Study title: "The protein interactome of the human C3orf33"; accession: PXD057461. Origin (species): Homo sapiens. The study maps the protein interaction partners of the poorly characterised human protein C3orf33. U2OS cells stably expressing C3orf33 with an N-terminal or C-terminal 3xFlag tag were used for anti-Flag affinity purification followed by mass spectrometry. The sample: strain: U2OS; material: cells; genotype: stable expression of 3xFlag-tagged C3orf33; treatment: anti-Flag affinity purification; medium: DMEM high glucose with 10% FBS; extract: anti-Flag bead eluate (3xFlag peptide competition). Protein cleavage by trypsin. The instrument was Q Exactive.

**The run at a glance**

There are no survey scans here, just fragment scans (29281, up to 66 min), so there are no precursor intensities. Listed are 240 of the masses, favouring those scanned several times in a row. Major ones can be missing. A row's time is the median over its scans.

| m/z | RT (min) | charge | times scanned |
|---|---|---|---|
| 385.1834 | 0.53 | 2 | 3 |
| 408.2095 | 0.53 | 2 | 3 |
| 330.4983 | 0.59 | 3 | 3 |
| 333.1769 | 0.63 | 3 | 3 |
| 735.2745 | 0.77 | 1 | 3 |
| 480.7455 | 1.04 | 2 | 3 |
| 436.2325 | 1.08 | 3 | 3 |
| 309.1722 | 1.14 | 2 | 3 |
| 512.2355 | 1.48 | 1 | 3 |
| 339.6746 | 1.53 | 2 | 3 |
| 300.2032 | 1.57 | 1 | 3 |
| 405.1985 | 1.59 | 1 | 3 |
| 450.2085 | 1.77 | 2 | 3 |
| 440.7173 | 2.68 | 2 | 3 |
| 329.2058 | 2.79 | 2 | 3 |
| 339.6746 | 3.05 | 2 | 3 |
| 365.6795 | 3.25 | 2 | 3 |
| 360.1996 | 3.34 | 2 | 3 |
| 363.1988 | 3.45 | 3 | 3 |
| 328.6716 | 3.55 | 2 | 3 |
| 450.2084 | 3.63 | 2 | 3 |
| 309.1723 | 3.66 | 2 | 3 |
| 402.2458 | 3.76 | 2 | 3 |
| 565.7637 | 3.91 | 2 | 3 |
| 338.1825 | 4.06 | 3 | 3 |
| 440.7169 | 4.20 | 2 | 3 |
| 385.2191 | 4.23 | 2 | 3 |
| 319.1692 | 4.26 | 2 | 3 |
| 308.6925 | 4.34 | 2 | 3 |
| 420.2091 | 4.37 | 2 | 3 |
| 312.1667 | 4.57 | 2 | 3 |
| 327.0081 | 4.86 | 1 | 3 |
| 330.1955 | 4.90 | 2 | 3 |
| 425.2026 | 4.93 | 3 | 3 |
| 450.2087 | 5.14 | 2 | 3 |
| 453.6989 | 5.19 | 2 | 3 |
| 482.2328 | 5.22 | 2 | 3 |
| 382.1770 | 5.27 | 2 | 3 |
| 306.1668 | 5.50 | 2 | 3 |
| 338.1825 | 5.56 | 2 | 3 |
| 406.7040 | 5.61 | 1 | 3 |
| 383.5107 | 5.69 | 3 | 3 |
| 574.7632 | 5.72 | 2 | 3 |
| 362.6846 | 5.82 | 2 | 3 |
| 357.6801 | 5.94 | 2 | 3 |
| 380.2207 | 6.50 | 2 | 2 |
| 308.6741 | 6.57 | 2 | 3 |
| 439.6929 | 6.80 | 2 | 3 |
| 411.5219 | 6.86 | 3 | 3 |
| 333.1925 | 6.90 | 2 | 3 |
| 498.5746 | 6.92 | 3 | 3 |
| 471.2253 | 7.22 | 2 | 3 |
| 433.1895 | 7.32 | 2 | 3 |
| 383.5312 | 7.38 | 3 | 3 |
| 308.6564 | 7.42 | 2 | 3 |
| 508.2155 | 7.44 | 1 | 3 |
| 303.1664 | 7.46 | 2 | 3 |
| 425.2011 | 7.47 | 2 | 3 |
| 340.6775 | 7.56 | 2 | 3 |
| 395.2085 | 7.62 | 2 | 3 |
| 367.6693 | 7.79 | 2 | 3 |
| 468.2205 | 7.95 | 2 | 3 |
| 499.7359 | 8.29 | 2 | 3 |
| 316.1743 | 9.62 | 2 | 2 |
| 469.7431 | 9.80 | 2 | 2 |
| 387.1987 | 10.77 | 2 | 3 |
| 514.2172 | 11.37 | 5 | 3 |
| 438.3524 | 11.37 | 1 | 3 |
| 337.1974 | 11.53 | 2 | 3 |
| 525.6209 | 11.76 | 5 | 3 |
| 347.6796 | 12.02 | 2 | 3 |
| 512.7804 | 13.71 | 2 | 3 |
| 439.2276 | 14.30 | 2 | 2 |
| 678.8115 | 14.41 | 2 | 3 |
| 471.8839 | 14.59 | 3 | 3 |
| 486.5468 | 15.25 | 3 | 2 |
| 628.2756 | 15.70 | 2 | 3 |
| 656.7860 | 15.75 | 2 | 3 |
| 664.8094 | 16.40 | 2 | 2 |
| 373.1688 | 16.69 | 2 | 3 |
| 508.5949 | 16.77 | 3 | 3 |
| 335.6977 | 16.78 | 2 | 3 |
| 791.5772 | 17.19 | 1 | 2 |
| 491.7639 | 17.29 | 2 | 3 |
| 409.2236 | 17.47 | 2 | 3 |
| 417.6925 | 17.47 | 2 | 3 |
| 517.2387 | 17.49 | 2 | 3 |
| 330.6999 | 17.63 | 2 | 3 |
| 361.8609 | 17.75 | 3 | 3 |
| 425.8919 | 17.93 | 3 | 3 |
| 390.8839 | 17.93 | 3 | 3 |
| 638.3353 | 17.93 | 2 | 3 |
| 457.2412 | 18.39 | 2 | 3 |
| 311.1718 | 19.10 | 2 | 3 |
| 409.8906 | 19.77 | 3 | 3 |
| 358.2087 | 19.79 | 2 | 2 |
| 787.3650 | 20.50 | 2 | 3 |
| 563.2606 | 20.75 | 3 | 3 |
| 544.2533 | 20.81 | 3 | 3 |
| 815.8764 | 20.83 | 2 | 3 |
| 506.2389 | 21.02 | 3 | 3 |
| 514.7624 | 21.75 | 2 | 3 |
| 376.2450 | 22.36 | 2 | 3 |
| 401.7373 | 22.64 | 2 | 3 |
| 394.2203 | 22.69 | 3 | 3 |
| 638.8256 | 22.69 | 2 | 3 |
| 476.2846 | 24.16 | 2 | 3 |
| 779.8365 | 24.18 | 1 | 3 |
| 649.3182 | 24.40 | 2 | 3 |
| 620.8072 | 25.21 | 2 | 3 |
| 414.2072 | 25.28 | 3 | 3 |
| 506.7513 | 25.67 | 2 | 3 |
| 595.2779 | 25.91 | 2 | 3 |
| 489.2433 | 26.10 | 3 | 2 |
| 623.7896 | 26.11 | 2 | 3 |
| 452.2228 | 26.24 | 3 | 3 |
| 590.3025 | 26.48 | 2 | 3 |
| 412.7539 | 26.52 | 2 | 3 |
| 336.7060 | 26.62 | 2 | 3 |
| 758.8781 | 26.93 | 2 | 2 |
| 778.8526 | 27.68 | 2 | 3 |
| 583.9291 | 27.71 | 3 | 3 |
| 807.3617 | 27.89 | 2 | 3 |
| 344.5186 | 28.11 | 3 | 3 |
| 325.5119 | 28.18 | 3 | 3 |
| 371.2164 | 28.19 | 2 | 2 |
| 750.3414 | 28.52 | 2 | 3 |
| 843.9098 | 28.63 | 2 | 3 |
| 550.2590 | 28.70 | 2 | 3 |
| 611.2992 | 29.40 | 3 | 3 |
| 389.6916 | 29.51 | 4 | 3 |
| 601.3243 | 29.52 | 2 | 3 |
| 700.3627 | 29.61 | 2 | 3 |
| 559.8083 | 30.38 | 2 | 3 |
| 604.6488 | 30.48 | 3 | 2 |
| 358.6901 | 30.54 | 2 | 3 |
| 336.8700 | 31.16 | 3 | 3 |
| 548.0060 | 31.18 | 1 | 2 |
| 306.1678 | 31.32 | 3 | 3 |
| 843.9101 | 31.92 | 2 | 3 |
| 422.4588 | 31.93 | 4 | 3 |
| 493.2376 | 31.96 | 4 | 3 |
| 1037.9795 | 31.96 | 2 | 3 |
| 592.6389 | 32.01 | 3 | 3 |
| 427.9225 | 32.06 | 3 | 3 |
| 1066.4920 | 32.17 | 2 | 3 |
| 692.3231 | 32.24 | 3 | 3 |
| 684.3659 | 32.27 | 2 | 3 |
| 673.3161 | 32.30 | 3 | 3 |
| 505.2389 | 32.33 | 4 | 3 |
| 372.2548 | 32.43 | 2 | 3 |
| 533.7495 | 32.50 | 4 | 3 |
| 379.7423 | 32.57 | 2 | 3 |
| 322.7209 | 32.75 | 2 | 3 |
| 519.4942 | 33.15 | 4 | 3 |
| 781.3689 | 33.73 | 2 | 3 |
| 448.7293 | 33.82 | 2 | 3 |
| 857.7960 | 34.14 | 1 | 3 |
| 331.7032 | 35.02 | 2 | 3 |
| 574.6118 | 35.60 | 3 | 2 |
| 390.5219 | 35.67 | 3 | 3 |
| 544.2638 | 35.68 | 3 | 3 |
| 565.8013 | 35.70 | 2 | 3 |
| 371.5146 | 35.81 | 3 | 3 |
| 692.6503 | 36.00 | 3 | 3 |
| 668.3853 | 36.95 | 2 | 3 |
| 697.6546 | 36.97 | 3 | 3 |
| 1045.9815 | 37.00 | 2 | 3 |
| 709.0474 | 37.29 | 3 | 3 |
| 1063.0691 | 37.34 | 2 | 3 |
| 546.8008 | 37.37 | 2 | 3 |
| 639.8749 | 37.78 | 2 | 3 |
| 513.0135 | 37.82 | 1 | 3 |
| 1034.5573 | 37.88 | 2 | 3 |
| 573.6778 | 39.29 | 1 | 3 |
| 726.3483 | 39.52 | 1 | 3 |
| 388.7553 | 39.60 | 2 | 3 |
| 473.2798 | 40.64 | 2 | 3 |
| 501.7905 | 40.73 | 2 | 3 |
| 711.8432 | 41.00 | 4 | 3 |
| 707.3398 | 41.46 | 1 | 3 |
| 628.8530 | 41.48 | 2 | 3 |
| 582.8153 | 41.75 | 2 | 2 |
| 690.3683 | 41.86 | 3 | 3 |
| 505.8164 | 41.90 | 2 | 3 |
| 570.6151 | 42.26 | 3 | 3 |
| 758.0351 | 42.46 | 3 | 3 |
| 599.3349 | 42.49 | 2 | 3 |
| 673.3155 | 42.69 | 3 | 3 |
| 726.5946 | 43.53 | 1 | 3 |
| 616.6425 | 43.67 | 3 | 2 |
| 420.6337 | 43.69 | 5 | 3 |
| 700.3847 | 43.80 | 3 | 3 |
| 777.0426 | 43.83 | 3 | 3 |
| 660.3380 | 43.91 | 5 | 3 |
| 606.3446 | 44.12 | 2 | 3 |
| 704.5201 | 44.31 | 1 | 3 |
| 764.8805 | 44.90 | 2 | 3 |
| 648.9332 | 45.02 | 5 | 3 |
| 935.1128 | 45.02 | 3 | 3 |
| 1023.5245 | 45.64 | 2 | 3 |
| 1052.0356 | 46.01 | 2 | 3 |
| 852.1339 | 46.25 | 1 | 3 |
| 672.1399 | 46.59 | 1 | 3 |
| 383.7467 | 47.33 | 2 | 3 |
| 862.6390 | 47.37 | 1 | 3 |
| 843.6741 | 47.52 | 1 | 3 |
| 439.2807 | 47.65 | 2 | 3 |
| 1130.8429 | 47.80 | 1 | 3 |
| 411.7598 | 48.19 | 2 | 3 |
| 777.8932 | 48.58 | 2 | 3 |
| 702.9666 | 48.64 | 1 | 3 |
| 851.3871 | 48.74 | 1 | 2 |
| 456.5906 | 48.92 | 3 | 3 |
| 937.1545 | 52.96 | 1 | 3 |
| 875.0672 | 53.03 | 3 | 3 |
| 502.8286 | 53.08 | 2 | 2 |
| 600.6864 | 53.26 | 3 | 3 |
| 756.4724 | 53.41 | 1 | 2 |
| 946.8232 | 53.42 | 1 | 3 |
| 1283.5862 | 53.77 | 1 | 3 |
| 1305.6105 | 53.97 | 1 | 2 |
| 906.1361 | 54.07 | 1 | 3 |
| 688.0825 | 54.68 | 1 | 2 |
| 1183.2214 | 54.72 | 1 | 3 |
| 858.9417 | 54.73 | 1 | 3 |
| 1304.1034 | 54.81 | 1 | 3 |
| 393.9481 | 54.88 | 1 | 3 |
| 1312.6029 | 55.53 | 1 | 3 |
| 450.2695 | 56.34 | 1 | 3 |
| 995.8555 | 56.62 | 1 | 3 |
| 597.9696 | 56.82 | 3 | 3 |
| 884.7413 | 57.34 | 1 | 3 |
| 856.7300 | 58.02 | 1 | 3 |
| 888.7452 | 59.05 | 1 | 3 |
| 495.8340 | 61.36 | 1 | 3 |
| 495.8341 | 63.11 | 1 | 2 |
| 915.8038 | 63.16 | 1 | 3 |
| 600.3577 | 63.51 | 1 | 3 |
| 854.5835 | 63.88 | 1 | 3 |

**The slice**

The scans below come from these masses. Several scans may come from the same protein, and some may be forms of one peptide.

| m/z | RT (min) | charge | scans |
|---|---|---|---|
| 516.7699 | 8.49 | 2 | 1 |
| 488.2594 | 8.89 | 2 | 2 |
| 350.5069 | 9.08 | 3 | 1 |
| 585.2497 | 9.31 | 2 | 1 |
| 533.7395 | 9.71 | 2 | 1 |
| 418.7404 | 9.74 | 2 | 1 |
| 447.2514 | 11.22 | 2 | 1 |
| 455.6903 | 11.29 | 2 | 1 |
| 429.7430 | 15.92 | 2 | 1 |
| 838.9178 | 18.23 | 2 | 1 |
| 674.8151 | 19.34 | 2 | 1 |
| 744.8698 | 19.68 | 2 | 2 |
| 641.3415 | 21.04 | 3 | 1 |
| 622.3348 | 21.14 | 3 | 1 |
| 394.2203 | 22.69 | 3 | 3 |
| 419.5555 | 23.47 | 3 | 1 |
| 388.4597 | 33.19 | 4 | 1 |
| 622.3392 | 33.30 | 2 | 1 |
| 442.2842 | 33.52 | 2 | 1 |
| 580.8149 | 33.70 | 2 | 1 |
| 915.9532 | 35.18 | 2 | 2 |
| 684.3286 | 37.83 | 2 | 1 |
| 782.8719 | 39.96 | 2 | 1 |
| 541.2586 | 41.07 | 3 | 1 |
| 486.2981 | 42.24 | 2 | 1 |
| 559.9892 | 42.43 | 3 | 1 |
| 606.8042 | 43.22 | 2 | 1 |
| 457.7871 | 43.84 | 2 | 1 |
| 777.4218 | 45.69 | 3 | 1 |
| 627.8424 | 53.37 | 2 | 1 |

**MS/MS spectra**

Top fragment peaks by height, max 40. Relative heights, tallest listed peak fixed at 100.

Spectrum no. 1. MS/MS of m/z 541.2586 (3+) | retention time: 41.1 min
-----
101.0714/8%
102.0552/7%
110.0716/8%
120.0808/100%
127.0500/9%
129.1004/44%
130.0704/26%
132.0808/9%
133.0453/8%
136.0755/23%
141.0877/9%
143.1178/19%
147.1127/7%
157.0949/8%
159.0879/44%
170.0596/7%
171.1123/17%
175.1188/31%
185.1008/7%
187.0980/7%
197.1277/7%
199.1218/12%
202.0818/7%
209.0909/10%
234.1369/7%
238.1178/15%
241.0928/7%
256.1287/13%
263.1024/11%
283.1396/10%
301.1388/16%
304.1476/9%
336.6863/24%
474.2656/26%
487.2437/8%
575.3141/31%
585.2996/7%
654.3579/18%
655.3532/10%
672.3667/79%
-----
Assigned peaks:
mz,ion
175.1188,y1 +R
474.2656,y4 +GLE
575.3141,y5 +T
672.3667,y6 +P
336.6863,y6 2+
654.3579,y6-H2O
283.1396,b2-H2O
143.1178,internal-GL-CO
171.1123,internal-GL
202.0818,internal-SN
238.1178,internal-PTG-H2O
256.1287,internal-PTG
263.1024,internal-FD
102.0552,immonium E
120.0808,immonium F
Best candidate: (+57.02)-DKWSNFDPTGLER
Reliability: speculative, 30%

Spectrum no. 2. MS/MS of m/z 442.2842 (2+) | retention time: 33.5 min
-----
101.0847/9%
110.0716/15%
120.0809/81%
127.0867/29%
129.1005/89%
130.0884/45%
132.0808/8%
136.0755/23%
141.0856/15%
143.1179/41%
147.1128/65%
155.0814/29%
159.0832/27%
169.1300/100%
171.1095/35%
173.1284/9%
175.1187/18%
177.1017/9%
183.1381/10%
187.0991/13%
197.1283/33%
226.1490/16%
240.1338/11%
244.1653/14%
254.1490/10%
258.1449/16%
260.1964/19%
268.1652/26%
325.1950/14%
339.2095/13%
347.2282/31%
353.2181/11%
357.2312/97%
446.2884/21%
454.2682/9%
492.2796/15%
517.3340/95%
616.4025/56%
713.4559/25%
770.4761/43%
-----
Assigned peaks:
mz,ion
147.1128,y1 +K
260.1964,y2 +I
347.2282,y3 +S
517.3340,y5 +AV
616.4025,y6 +V
713.4559,y7 +P
357.2312,y7 2+
770.4761,y8 +G
268.1652,b3 +LGP
129.1005,y1-H2O
130.0884,y1-NH3
143.1179,a2
127.0867,internal-GP-CO
155.0814,internal-GP
197.1283,internal-PV
240.1338,internal-AVS-H2O
254.1490,internal-GPV
258.1449,internal-AVS
454.2682,internal-PVAVS
Best candidate: LGPVAVSIK
Reliability: firm, 99%

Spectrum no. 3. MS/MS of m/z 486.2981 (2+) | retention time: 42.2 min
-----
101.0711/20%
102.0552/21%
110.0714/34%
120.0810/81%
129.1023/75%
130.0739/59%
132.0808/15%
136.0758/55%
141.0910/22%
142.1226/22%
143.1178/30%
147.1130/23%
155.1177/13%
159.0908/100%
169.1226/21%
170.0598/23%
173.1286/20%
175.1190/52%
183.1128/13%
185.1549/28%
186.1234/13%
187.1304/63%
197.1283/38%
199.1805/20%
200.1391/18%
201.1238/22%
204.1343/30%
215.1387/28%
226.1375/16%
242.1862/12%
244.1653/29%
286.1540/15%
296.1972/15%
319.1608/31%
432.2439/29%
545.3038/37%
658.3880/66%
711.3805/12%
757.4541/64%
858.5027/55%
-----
Assigned peaks:
mz,ion
175.1190,y1 +R
545.3038,y4 +E(+57.02)AL
658.3880,y5 +L
757.4541,y6 +V
858.5027,y7 +T
215.1387,b2 +IT
197.1283,b2-H2O
296.1972,b3-H2O
Best candidate: ITVLE(+57.02)ALR
Reliability: fair, 70%

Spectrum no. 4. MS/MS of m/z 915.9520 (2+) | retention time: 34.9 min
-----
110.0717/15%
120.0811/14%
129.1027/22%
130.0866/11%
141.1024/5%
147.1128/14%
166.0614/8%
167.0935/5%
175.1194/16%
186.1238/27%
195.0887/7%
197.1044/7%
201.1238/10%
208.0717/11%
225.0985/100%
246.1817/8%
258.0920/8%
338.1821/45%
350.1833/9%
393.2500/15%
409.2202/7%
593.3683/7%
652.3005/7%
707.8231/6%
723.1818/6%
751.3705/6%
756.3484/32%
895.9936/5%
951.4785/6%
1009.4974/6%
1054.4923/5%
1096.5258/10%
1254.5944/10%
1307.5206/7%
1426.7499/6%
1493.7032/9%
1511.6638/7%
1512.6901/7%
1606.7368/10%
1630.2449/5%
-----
Assigned peaks:
mz,ion
147.1128,y1 +K
246.1817,y2 +V
393.2500,y3 +F
593.3683,y5 +SI
951.4785,y8 +END
1493.7032,y13
225.0985,b2 +SH
338.1821,b3 +I
409.2202,b4 +A
652.3005,b6 +NE
751.3705,b7 +V
129.1027,y1-H2O
130.0866,y1-NH3
197.1044,a2
201.1238,internal-SI
110.0717,immonium H
120.0811,immonium F
Best candidate: SHIANEVEENDSIFVK
Reliability: good, 90%

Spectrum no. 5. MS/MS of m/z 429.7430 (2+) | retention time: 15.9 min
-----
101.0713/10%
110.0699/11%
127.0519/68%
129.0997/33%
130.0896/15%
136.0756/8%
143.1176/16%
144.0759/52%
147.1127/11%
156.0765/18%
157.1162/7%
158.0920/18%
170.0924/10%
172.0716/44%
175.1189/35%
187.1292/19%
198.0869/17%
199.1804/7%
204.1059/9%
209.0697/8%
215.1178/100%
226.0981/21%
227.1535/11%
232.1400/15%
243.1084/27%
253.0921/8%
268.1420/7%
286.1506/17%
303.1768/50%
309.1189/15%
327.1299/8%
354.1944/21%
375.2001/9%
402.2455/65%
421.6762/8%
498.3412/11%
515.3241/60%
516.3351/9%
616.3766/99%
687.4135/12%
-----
Assigned peaks:
mz,ion
175.1189,y1 +R
232.1400,y2 +G
303.1768,y3 +A
402.2455,y4 +V
515.3241,y5 +L
616.3766,y6 +T
687.4135,y7 +A
172.0716,b1 +(+57.02)-N
243.1084,b2 +A
158.0920,y1-NH3
286.1506,y3-NH3
327.1299,b3-NH3
144.0759,a1
Best candidate: (+57.02)-NATLVAGR
Reliability: good, 90%

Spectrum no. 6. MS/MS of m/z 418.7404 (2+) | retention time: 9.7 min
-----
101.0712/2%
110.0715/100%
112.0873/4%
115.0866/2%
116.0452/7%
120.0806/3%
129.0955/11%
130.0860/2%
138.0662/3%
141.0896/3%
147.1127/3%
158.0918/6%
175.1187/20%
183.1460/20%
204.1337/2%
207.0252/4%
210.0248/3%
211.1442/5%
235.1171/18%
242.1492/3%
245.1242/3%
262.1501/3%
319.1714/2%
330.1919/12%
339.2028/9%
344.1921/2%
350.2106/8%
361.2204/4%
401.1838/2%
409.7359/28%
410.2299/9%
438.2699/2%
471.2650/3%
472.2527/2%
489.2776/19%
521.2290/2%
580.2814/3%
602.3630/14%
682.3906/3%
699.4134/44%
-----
Assigned peaks:
mz,ion
175.1187,y1 +R
262.1501,y2 +S
361.2204,y3 +V
489.2776,y4 +Q
602.3630,y5 +I
699.4134,y6 +P
350.2106,y6 2+
235.1171,b2 +HP
158.0918,y1-NH3
245.1242,y2-NH3
344.1921,y3-NH3
471.2650,y4-H2O
472.2527,y4-NH3
682.3906,y6-NH3
330.1919,b3-H2O
409.7359,parent-H2O 2+
410.2299,parent-NH3 2+
211.1442,internal-PI
242.1492,internal-IQ
339.2028,internal-PIQ
438.2699,internal-PIQV
101.0712,immonium Q
110.0715,immonium H
112.0873,immonium R-NH3
Best candidate: HPIQVSR
Reliability: firm, 99%

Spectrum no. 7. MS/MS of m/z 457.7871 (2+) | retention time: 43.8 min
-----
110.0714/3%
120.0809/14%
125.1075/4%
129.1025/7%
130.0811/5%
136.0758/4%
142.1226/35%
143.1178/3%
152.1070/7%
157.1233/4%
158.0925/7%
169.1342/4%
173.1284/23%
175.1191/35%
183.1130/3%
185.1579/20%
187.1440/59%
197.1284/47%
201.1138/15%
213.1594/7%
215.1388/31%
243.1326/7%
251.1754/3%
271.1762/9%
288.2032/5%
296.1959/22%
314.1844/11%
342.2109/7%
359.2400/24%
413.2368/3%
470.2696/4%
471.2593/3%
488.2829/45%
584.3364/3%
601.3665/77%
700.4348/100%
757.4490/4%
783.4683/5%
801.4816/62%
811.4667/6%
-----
Assigned peaks:
mz,ion
175.1191,y1 +R
288.2032,y2 +L
359.2400,y3 +A
488.2829,y4 +E
601.3665,y5 +L
700.4348,y6 +V
801.4816,y7 +T
215.1388,b2 +IT
158.0925,y1-NH3
271.1762,y2-NH3
342.2109,y3-NH3
470.2696,y4-H2O
471.2593,y4-NH3
584.3364,y5-NH3
783.4683,y7-H2O
197.1284,b2-H2O
296.1959,b3-H2O
187.1440,a2
213.1594,internal-VL
243.1326,internal-LE
413.2368,internal-VLEA
Best candidate: ITVLEALR
Reliability: firm, 99%

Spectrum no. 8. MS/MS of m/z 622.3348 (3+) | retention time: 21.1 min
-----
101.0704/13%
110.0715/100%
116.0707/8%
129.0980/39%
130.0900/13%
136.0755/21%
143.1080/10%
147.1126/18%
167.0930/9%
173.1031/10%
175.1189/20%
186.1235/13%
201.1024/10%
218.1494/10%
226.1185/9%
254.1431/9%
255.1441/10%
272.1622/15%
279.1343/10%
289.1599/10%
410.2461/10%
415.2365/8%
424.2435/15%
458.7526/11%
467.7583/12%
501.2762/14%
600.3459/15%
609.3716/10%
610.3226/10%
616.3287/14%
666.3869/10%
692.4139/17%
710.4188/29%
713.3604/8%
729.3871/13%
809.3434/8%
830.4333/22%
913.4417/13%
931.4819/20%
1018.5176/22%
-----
Assigned peaks:
mz,ion
175.1189,y1 +R
501.2762,y4 +TQP
600.3459,y5 +V
729.3871,y6 +E
830.4333,y7 +T
931.4819,y8 +T
1018.5176,y9 +S
609.3716,b5
710.4188,b6 +T
424.2435,b7 2+ +H
467.7583,b8 2+ +S
255.1441,y2-NH3
692.4139,b6-H2O
415.2365,b7-H2O 2+
458.7526,b8-H2O 2+
616.3287,parent-H2O 3+
226.1185,internal-QP
101.0704,immonium Q
110.0715,immonium H
Best candidate: RPELLTHSTTEVTQPR
Reliability: firm, 99%

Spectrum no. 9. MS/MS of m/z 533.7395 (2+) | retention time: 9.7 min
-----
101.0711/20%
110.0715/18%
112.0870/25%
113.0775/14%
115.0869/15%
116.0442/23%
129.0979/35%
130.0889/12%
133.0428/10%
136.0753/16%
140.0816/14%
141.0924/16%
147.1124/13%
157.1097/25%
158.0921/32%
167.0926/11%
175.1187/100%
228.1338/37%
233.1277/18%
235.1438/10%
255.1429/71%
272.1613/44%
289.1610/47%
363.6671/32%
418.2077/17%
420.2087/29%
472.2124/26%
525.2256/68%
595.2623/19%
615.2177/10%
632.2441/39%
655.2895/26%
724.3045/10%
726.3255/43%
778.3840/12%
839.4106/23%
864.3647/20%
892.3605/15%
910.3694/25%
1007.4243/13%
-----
Assigned peaks:
mz,ion
175.1187,y1 +R
595.2623,y4 +C(+57.02)PY
724.3045,y5 +E
910.3694,y7 +GE
472.2124,b4
632.2441,b5 +C(+57.02)
892.3605,b7 +PY
157.1097,y1-H2O
158.0921,y1-NH3
418.2077,y3-NH3
615.2177,b5-NH3
864.3647,a7
525.2256,parent-NH3 2+
112.0870,immonium R-NH3
133.0428,immonium C(cam)
136.0753,immonium Y
Best candidate: RGEEC(+57.02)PYR
Reliability: firm, 99%

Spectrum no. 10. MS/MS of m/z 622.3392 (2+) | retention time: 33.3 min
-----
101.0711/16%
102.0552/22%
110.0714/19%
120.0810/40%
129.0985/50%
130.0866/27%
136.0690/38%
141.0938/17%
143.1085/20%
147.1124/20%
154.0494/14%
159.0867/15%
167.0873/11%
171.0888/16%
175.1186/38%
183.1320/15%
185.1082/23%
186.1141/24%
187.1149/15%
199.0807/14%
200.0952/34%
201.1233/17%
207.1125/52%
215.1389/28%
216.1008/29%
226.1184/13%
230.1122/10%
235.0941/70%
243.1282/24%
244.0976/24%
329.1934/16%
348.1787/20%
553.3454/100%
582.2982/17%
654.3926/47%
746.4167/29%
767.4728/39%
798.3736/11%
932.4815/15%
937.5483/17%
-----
Assigned peaks:
mz,ion
175.1186,y1 +R
553.3454,y5
654.3926,y6 +T
767.4728,y7 +L
937.5483,y9-CH4SO
215.1389,a2
102.0552,immonium E
Best candidate: LESM(+15.99)LTPPIAR
Reliability: good, 90%

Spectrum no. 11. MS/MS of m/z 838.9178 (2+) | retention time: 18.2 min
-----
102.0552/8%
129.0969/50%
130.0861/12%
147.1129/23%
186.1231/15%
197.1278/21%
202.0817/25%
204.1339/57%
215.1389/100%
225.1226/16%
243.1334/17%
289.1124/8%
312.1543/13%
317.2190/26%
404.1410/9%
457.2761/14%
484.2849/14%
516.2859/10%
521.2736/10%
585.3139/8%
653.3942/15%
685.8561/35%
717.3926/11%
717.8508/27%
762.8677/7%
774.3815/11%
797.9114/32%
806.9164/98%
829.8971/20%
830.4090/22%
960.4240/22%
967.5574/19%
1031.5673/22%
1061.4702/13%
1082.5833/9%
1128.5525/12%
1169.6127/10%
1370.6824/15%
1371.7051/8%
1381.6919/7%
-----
Assigned peaks:
mz,ion
147.1129,y1 +K
204.1339,y2 +G
317.2190,y3 +L
521.2736,y5 +GM(+15.99)
717.3926,y7 +PV
1031.5673,y10 +GTR
516.2859,y10 2+
717.8508,y14 2+
774.3815,y15 2+ +I
243.1334,b2 +EI
960.4240,b9
130.0861,y1-NH3
186.1231,y2-H2O
457.2761,y5-CH4SO
653.3942,y7-CH4SO
484.2849,y10-CH4SO 2+
685.8561,y14-CH4SO 2+
225.1226,b2-H2O
312.1543,b3-H2O
102.0552,a1
215.1389,a2
806.9164,parent-CH4SO 2+
829.8971,parent-H2O 2+
830.4090,parent-NH3 2+
197.1278,internal-PV
202.0817,internal-SN
289.1124,internal-SNS
404.1410,internal-SNSD
Best candidate: EISNSDGTRPVGM(+15.99)LGK
Reliability: firm, 99%

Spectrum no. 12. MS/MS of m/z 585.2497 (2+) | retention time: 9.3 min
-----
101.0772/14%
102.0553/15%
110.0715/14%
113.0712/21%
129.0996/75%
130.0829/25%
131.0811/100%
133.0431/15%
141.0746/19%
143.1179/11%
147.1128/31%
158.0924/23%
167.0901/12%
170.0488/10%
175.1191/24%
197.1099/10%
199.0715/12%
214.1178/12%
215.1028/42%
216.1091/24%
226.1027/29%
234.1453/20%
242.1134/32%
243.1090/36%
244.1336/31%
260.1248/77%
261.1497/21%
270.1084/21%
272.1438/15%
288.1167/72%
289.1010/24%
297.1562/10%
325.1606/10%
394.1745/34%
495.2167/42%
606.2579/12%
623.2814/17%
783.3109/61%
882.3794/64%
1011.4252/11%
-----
Assigned peaks:
mz,ion
147.1128,y1 +K
234.1453,y2 +S
394.1745,y3 +C(+57.02)
495.2167,y4 +T
623.2814,y5 +Q
783.3109,y6 +C(+57.02)
882.3794,y7 +V
1011.4252,y8 +E
288.1167,b2 +(+57.02)-TE
606.2579,y5-NH3
270.1084,b2-H2O
131.0811,a1
260.1248,a2
102.0553,immonium E
133.0431,immonium C(cam)
Best candidate: (+57.02)-TEVC(+57.02)QTC(+57.02)SK
Reliability: fair, 75%
Other possibilities: TE(+57.02)VC(+57.02)QTC(+57.02)SK (speculative, 10%)
These differ only in where the modification sits.

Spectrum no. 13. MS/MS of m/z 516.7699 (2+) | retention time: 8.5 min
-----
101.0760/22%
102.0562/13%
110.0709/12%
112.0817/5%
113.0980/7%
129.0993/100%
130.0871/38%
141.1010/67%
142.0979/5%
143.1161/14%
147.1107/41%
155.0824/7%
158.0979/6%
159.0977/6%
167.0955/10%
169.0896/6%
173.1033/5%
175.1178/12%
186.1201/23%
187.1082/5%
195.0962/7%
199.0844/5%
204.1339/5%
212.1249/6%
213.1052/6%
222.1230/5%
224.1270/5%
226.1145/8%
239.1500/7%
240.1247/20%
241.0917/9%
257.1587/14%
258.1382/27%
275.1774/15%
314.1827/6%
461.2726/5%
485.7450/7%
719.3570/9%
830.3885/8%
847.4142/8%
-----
Assigned peaks:
mz,ion
147.1107,y1 +K
461.2726,y4 +SVQ
719.3570,y6 +EE
847.4142,y7 +Q
186.1201,b1 +(+57.02)-K
314.1827,b2 +Q
130.0871,y1-NH3
257.1587,y2-H2O
830.3885,y7-NH3
102.0562,immonium E
Best candidate: (+57.02)-KQEESVQK
Reliability: fair, 75%
Other possibilities: K(+57.02)QEESVQK (speculative, 15%)
These differ only in where the modification sits.

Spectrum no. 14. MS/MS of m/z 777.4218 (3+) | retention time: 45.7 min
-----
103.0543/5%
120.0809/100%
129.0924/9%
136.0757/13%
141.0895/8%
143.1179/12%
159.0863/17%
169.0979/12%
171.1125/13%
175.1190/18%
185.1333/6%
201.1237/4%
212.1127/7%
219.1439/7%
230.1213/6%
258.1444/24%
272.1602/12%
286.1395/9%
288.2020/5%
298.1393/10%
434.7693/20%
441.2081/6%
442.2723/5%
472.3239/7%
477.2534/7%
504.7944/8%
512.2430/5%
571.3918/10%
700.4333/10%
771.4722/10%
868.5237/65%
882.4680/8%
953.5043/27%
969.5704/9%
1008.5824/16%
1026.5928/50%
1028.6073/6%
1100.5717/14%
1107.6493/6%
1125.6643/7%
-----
Assigned peaks: nothing assigned
Best candidate: none found

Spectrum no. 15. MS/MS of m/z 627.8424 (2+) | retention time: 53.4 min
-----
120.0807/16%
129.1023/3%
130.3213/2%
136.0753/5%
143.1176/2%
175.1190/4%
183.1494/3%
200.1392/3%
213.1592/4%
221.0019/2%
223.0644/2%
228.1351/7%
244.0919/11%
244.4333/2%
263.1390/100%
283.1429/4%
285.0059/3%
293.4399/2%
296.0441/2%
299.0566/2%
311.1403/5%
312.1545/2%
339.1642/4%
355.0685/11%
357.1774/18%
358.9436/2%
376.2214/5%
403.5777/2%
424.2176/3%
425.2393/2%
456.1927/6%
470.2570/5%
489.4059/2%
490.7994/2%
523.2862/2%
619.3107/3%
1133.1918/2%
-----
Assigned peaks:
mz,ion
263.1390,y2 +PF
376.2214,y3 +L
523.2862,y4 +F
228.1351,b2 +IN
357.1774,b3 +E
470.2570,b4 +I
339.1642,b3-H2O
200.1392,a2
213.1592,internal-IV
244.0919,internal-NE
283.1429,internal-YF-CO
311.1403,internal-YF
120.0807,immonium F
136.0753,immonium Y
Best candidate: INEIVYFLPF
Reliability: firm, 99%

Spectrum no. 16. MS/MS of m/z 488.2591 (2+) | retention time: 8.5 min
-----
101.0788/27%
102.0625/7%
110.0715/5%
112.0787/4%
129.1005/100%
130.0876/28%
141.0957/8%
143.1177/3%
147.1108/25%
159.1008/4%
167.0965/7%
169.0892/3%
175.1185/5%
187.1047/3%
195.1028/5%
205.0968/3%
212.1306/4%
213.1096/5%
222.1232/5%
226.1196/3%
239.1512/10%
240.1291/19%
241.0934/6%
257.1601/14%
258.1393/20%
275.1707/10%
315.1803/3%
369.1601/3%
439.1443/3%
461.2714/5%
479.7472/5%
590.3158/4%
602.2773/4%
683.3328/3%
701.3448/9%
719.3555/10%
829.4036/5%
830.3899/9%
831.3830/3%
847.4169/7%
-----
Assigned peaks:
mz,ion
147.1108,y1 +K
275.1707,y2 +Q
461.2714,y4 +SV
590.3158,y5 +E
719.3555,y6 +E
847.4169,y7 +Q
257.1601,b2 +KQ
602.2773,b5 +EES
701.3448,b6 +V
829.4036,b7 +Q
129.1005,y1-H2O
130.0876,y1-NH3
830.3899,y7-NH3
239.1512,b2-H2O
683.3328,b6-H2O
479.7472,parent-NH3 2+
Best candidate: KQEESVQK
Reliability: firm, 99%

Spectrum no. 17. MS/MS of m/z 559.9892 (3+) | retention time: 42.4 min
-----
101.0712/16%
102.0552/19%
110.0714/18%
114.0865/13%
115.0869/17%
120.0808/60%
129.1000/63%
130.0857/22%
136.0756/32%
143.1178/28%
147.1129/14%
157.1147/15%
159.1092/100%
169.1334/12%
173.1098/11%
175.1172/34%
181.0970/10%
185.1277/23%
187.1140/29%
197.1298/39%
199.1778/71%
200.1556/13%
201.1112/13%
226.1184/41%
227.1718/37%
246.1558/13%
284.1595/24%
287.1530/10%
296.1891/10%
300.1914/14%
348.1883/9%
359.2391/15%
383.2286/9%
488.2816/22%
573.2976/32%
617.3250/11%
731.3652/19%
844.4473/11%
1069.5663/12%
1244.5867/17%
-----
Assigned peaks:
mz,ion
147.1129,y1 +K
348.1883,y3 +SN
573.2976,y5 +PQ
287.1530,y5 2+
731.3652,y7 +SA
844.4473,y8 +I
1069.5663,y10 +PQ
227.1718,b2 +LL
130.0857,y1-NH3
199.1778,a2
284.1595,internal-SPV
383.2286,internal-SPVV
101.0712,immonium Q
Best candidate: LLSPVVPQISAPQSNK
Reliability: good, 90%

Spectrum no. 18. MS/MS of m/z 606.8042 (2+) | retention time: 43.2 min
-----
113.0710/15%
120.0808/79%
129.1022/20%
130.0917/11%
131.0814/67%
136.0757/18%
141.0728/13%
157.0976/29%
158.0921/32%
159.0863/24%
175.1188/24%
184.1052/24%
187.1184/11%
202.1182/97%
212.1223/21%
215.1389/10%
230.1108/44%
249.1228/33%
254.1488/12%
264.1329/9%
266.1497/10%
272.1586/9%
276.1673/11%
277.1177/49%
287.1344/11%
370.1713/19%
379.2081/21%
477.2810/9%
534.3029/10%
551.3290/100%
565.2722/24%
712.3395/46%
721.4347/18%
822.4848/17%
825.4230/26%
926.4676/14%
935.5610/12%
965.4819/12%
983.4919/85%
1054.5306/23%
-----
Assigned peaks:
mz,ion
175.1188,y1 +R
379.2081,y3 +GF
565.2722,y5 +GE
712.3395,y6 +F
825.4230,y7 +L
926.4676,y8 +T
983.4919,y9 +G
1054.5306,y10 +A
230.1108,b2 +(+57.02)-TA
287.1344,b3 +G
158.0921,y1-NH3
965.4819,y9-H2O
370.1713,b4-H2O
131.0814,a1
202.1182,a2
215.1389,internal-TL
254.1488,internal-GTL-H2O
272.1586,internal-GTL
120.0808,immonium F
Best candidate: (+57.02)-TAGTLFGEGFR
Reliability: fair, 65%

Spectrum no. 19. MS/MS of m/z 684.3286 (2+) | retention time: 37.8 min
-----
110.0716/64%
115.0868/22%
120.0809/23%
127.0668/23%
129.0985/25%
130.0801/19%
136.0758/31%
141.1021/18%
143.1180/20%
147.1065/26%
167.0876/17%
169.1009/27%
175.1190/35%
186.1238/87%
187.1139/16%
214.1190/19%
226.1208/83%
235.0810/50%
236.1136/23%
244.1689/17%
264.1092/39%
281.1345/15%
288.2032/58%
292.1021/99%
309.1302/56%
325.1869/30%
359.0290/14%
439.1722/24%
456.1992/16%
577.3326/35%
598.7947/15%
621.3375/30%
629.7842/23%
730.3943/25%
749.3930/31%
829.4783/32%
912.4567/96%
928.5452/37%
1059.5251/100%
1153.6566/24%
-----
Assigned peaks:
mz,ion
175.1190,y1 +R
288.2032,y2 +I
621.3375,y5 +FGE
749.3930,y6 +Q
912.4567,y7 +Y
1059.5251,y8 +F
598.7947,y9 2+ +H
309.1302,b2 +(+57.02)-NH
456.1992,b3 +F
292.1021,b2-NH3
439.1722,b3-NH3
281.1345,a2
110.0716,immonium H
120.0809,immonium F
136.0758,immonium Y
Best candidate: (+57.02)-NHFYQFGEIR
Reliability: tentative, 60%
Other possibilities: NH(+57.02)FYQFGEIR (speculative, 20%)
These differ only in where the modification sits.

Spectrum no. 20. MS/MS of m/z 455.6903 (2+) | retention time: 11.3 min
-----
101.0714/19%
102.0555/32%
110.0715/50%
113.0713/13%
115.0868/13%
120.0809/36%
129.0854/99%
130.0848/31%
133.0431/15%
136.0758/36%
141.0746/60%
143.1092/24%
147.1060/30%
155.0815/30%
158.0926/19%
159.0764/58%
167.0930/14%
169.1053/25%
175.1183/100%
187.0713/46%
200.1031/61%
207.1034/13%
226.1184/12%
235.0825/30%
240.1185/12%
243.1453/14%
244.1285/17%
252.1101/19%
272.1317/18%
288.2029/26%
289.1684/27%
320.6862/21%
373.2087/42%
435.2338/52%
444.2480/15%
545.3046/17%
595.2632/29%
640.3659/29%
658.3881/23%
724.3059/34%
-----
Against scan 9, this peptide measures about 156.10 Da lighter. Shared peaks include scan 9's y1, y4 and y5.
Assigned peaks:
mz,ion
175.1183,y1 +R
435.2338,y3 +PY
595.2632,y4 +C(+57.02)
724.3059,y5 +E
187.0713,b2 +GE
158.0926,y1-NH3
159.0764,a2
102.0555,immonium E
133.0431,immonium C(cam)
136.0758,immonium Y
Best candidate: GEEC(+57.02)PYR
Reliability: good, 95%

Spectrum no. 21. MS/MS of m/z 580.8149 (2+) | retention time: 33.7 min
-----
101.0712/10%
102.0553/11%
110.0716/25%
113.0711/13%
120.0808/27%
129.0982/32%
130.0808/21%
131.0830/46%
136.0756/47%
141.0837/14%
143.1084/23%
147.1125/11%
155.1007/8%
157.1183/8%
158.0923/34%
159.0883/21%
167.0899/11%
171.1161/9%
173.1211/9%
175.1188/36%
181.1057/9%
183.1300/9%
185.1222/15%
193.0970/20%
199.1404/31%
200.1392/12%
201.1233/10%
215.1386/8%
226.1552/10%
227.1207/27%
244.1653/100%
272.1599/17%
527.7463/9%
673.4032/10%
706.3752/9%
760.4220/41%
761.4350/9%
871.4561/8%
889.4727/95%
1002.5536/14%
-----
Assigned peaks:
mz,ion
175.1188,y1 +R
673.4032,y6
760.4220,y7 +S
889.4727,y8 +E
1002.5536,y9 +L
272.1599,b2 +(+57.02)-TL
158.0923,y1-NH3
871.4561,y8-H2O
131.0830,a1
244.1653,a2
201.1233,internal-SI
101.0712,immonium Q
102.0553,immonium E
Best candidate: (+57.02)-TLESSIQGLR
Reliability: fair, 70%

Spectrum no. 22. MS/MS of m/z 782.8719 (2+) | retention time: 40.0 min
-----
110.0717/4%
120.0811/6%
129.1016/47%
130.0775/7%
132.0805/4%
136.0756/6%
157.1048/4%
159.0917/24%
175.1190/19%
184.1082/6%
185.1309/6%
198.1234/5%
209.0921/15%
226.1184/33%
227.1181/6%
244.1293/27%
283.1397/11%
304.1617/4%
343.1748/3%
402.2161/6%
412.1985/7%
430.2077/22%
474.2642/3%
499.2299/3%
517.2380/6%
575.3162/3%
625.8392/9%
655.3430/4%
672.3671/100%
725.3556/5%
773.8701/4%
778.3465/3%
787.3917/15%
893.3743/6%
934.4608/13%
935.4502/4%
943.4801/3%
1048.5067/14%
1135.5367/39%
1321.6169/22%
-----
Assigned peaks:
mz,ion
175.1190,y1 +R
304.1617,y2 +E
474.2642,y4 +GL
575.3162,y5 +T
672.3671,y6 +P
787.3917,y7 +D
934.4608,y8 +F
1048.5067,y9 +N
1135.5367,y10 +S
1321.6169,y11 +W
725.3556,y12 2+ +K
244.1293,b2 +DK
430.2077,b3 +W
517.2380,b4 +S
778.3465,b6 +NF
893.3743,b7 +D
655.3430,y6-NH3
226.1184,b2-H2O
412.1985,b3-H2O
499.2299,b4-H2O
402.2161,a3
773.8701,parent-H2O 2+
120.0811,immonium F
159.0917,immonium W
Best candidate: DKWSNFDPTGLER
Reliability: firm, 99%

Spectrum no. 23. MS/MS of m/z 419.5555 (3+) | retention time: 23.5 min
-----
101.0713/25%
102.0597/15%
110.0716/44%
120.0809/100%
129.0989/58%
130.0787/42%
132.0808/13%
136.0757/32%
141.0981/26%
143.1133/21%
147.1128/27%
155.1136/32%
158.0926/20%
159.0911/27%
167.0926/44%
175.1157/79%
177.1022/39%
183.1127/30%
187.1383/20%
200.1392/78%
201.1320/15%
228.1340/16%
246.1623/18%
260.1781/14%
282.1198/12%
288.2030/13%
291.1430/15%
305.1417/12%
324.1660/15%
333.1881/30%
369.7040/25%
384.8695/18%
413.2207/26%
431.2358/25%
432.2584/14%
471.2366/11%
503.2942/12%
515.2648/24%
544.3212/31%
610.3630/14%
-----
Assigned peaks:
mz,ion
431.2358,y3 +QQR
544.3212,y4 +L
369.7040,y5 2+ +H(+57.02)
413.2207,y6 2+ +S
515.2648,y8 2+ +GF
228.1340,b2 +NI
158.0926,y1-NH3
200.1392,a2
282.1198,internal-SH(+57.02)
101.0713,immonium Q
110.0716,immonium H
120.0809,immonium F
Best candidate: NIGFSH(+57.02)LQQR
Reliability: good, 90%

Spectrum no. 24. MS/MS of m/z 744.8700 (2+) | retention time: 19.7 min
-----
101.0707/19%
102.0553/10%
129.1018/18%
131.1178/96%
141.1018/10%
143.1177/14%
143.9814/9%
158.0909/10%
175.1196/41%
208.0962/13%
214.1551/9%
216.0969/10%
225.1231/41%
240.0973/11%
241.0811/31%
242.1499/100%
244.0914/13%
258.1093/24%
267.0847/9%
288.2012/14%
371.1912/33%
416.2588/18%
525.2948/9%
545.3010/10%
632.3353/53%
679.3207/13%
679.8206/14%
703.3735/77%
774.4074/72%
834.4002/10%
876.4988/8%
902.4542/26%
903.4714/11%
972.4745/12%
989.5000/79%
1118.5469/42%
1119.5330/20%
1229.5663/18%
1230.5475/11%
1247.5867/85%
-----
Assigned peaks:
mz,ion
175.1196,y1 +R
288.2012,y2 +L
416.2588,y3 +Q
545.3010,y4 +E
632.3353,y5 +S
703.3735,y6 +A
774.4074,y7 +A
902.4542,y8 +Q
989.5000,y9 +S
1118.5469,y10 +E
1247.5867,y11 +E
242.1499,b2 +LQ
371.1912,b3 +E
158.0909,y1-NH3
972.4745,y9-NH3
1229.5663,y11-H2O
1230.5475,y11-NH3
679.3207,y12-H2O 2+
679.8206,y12-NH3 2+
225.1231,b2-NH3
214.1551,a2
216.0969,internal-SQ
240.0973,internal-QE-H2O
258.1093,internal-QE
101.0707,immonium Q
102.0553,immonium E
Best candidate: LQEESQAASEQLR
Reliability: firm, 99%

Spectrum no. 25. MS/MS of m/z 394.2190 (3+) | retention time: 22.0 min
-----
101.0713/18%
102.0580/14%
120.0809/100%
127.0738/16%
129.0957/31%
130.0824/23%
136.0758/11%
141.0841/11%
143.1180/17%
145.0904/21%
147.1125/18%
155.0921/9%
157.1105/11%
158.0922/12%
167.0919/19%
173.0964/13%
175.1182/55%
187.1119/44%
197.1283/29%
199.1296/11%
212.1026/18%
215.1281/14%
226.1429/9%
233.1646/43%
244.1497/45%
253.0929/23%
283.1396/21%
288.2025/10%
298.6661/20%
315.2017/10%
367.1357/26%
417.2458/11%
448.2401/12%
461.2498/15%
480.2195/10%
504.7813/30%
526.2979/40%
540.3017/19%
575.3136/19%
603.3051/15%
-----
Assigned peaks:
mz,ion
175.1182,y1 +R
288.2025,y2 +L
298.6661,y4 2+ +H(+57.02)N
526.2979,y8 2+
158.0922,y1-NH3
461.2498,y7-NH3 2+
101.0713,immonium Q
Best candidate: ELQTLH(+57.02)NLR
Reliability: tentative, 60%

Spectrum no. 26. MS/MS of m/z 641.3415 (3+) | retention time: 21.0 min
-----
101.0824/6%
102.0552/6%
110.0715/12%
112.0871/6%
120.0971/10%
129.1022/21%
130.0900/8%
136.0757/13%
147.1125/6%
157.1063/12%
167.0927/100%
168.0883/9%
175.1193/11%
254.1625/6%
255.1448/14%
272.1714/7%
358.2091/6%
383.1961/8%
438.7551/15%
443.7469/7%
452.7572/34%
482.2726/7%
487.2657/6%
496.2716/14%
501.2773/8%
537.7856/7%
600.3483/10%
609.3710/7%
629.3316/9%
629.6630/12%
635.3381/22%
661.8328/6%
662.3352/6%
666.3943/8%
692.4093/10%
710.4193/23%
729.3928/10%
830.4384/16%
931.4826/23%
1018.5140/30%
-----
Compared with scan 8, this peptide measures about 57.02 Da heavier. The peaks in common include that scan's b6, y1, y4, y5, y6, y7, y8 and y9. Shifted by that mass, divided by the ion's charge: scan 8's b7 2+ to 452.7572, b8 2+ to 496.2716.
Assigned peaks:
mz,ion
175.1193,y1 +R
272.1714,y2 +P
501.2773,y4 +TQ
600.3483,y5 +V
729.3928,y6 +E
830.4384,y7 +T
931.4826,y8 +T
1018.5140,y9 +S
254.1625,b2 +RP
609.3710,b5 +ELL
710.4193,b6 +T
452.7572,b7 2+ +H(+57.02)
496.2716,b8 2+ +S
661.8328,b11 2+ +TTE
255.1448,y2-NH3
692.4093,b6-H2O
443.7469,b7-H2O 2+
487.2657,b8-H2O 2+
537.7856,b9-H2O 2+
635.3381,parent-H2O 3+
102.0552,immonium E
110.0715,immonium H
112.0871,immonium R-NH3
662.3352,b11 2+ iso1
Best candidate: RPELLTH(+57.02)STTEVTQPR
Reliability: good, 90%

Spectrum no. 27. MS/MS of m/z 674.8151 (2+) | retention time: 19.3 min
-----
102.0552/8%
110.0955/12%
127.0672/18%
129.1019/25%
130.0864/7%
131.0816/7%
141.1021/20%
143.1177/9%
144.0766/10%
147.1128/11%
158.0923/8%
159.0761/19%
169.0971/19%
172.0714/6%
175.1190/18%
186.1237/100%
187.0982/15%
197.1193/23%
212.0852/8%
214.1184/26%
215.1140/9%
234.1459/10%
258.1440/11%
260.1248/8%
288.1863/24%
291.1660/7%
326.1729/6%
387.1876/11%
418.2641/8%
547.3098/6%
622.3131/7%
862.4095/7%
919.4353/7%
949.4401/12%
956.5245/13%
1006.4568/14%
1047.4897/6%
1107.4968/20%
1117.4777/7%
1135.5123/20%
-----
Assigned peaks:
mz,ion
147.1128,y1 +K
234.1459,y2 +S
418.2641,y4 +LA
547.3098,y5 +E
862.4095,y7 +E(+57.02)E
919.4353,y8 +G
1006.4568,y9 +S
1135.5123,y10 +E
214.1184,b2 +NV
129.1019,y1-H2O
130.0864,y1-NH3
186.1237,a2
102.0552,immonium E
Best candidate: NVESGE(+57.02)EELASK
Reliability: speculative, 35%
Other possibilities: NVESGEE(+57.02)ELASK (speculative, 35%)
These differ only in where the modification sits.

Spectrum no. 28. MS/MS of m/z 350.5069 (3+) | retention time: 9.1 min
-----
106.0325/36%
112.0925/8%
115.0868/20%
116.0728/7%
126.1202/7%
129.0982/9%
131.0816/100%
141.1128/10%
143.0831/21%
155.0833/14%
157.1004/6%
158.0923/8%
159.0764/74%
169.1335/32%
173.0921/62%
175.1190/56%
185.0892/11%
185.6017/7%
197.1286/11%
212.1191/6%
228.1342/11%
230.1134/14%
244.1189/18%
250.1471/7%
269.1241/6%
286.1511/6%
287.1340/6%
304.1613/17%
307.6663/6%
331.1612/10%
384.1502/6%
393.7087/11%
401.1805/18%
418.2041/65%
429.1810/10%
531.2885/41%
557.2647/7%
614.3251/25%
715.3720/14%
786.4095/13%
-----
Assigned peaks:
mz,ion
175.1190,y1 +R
304.1613,y2 +E
418.2041,y3 +N
531.2885,y4 +L
230.1134,b2 +QT
287.1340,b3 +G
158.0923,y1-NH3
286.1511,y2-H2O
401.1805,y3-NH3
614.3251,y5-H2O
307.6663,y5-H2O 2+
269.1241,b3-H2O
Best candidate: QTGMTLNER
Reliability: firm, 99%

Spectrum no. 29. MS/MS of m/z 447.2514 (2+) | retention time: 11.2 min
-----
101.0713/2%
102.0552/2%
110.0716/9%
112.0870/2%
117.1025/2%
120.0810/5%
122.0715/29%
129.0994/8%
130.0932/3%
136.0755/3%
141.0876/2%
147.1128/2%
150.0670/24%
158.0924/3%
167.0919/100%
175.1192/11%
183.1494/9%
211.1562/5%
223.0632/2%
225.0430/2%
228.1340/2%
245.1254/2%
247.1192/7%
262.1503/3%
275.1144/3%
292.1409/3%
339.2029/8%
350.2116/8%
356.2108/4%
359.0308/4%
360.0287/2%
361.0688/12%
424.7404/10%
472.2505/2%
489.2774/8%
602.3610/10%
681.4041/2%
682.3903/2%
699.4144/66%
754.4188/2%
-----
Relative to scan 6, this peptide measures about 57.02 Da heavier. The peaks in common include scan 6's y1, y2, y4, y5, y6 and y6 2+. Shifted by that mass: that scan's b2 to 292.1409.
Assigned peaks:
mz,ion
175.1192,y1 +R
262.1503,y2 +S
489.2774,y4 +QV
602.3610,y5 +I
699.4144,y6 +P
350.2116,y6 2+
292.1409,b2 +(+57.02)-HP
158.0924,y1-NH3
245.1254,y2-NH3
472.2505,y4-NH3
681.4041,y6-H2O
682.3903,y6-NH3
167.0919,a1
228.1340,internal-QV
339.2029,internal-PIQ
101.0713,immonium Q
110.0716,immonium H
112.0870,immonium R-NH3
Best candidate: (+57.02)-HPIQVSR
Reliability: tentative, 60%
Other possibilities: H(+57.02)PIQVSR (speculative, 30%)
These differ only in where the modification sits.

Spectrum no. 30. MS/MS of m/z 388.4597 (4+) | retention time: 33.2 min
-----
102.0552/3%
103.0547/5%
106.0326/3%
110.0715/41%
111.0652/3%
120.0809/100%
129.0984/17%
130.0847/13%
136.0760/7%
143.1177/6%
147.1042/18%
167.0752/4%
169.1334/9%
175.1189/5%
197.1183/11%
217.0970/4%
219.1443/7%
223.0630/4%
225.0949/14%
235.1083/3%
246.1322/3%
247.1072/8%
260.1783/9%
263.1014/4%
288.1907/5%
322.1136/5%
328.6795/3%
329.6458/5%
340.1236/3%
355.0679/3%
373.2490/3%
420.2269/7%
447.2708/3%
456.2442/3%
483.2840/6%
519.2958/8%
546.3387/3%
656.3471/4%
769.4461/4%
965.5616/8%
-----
Assigned peaks:
mz,ion
420.2269,y3 +C(+57.02)LK
519.2958,y4 +V
656.3471,y5 +H
328.6795,y5 2+
769.4461,y6 +L
965.5616,y8 +PV
483.2840,y8 2+
130.0847,y1-NH3
235.1083,internal-FD-CO
263.1014,internal-FD
322.1136,internal-DSH-H2O
340.1236,internal-DSH
447.2708,internal-HPVL
546.3387,internal-PVLHV
110.0715,immonium H
120.0809,immonium F
Best candidate: VFDSHPVLHVC(+57.02)LK
Reliability: good, 90%

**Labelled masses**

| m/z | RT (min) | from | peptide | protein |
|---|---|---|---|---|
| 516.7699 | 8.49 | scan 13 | (+57.02)-KQEESVQK (site uncertain) | ATAD3A (or a close relative) |
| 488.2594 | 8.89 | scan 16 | KQEESVQK | ATAD3A (or a close relative) |
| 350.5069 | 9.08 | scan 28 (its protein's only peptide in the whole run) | QTGMTLNER | FYTTD1 (rests on one peptide) |
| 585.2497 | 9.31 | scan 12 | (+57.02)-TEVC(+57.02)QTC(+57.02)SK (site uncertain) | RBM22 |
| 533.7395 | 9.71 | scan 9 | RGEEC(+57.02)PYR | RBM22 |
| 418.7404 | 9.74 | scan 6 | HPIQVSR | ATAD3A (or a close relative) |
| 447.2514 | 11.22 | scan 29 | (+57.02)-HPIQVSR (site uncertain) | ATAD3A (or a close relative) |
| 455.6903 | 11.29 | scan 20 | GEEC(+57.02)PYR | RBM22 |
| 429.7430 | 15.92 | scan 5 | (+57.02)-NATLVAGR | ATAD3A |
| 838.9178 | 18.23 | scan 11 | EISNSDGTRPVGM(+15.99)LGK | RBM22 |
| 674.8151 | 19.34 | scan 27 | NVESGE(+57.02)EELASK (only a guess) | PGAM5, if the peptide is right |
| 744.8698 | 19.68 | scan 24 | LQEESQAASEQLR | SIPA1L3 |
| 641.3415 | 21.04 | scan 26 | RPELLTH(+57.02)STTEVTQPR | GTF2I |
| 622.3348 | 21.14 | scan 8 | RPELLTHSTTEVTQPR | GTF2I |
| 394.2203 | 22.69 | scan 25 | ELQTLH(+57.02)NLR (uncertain) | KIF5B (or a close relative), if the peptide is right |
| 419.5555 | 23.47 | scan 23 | NIGFSH(+57.02)LQQR | FANCD2 |
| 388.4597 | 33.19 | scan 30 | VFDSHPVLHVC(+57.02)LK | FANCD2 |
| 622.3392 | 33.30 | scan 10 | LESM(+15.99)LTPPIAR | FANCD2 |
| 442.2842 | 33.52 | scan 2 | LGPVAVSIK | SIPA1L3 |
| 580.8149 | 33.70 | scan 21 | (+57.02)-TLESSIQGLR (uncertain) | ARPC1A, if the peptide is right |
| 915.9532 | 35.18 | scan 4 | SHIANEVEENDSIFVK | FANCD2 |
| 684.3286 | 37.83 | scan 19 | (+57.02)-NHFYQFGEIR (uncertain) | RBM22, if the peptide is right |
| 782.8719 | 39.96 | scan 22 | DKWSNFDPTGLER | ATAD3A (or a close relative) |
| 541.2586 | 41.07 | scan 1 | (+57.02)-DKWSNFDPTGLER (only a guess) | ATAD3A (or a close relative), if the peptide is right |
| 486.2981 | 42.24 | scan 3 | ITVLE(+57.02)ALR (uncertain) | ATAD3A (or a close relative), if the peptide is right |
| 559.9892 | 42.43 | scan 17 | LLSPVVPQISAPQSNK | NUP93 |
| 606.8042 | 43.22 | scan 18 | (+57.02)-TAGTLFGEGFR (uncertain) | ATAD3A (or a close relative), if the peptide is right |
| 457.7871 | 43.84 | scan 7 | ITVLEALR | ATAD3A (or a close relative) |
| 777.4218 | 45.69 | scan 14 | unknown | - |
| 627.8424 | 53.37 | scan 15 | INEIVYFLPF | CLPB |

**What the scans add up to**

- Scans 2 and 24: 2 peptides of Signal-induced proliferation-associated 1-like protein 3 (SIPA1L3, O60292). These scans cover residues 523-531 and 1756-1768 of its 1781 residues.
- Scans 4, 10, 23 and 30: 4 peptides of Fanconi anemia group D2 protein (FANCD2, Q9BXW9). These scans cover residues 35-50, 976-986, 998-1007 and 1284-1296 of its 1451 residues.
- Scans 5, 6, 7, 13, 16, 22 and 29: 5 peptides of ATPase family AAA domain-containing protein 3A (ATAD3A, Q9NVI7). These scans cover residues 45-57, 158-165, 266-273 and 291-305 of its 586 residues. 4 of the peptides could also come from a close relative. Scans 1, 3 and 18 may belong here too.
- Scans 9, 11, 12 and 20: 4 peptides of Pre-mRNA-splicing factor RBM22 (RBM22, Q9NW64). These scans cover residues 68-76, 124-139 and 175-182 of its 420 residues. Scan 19 may belong here too.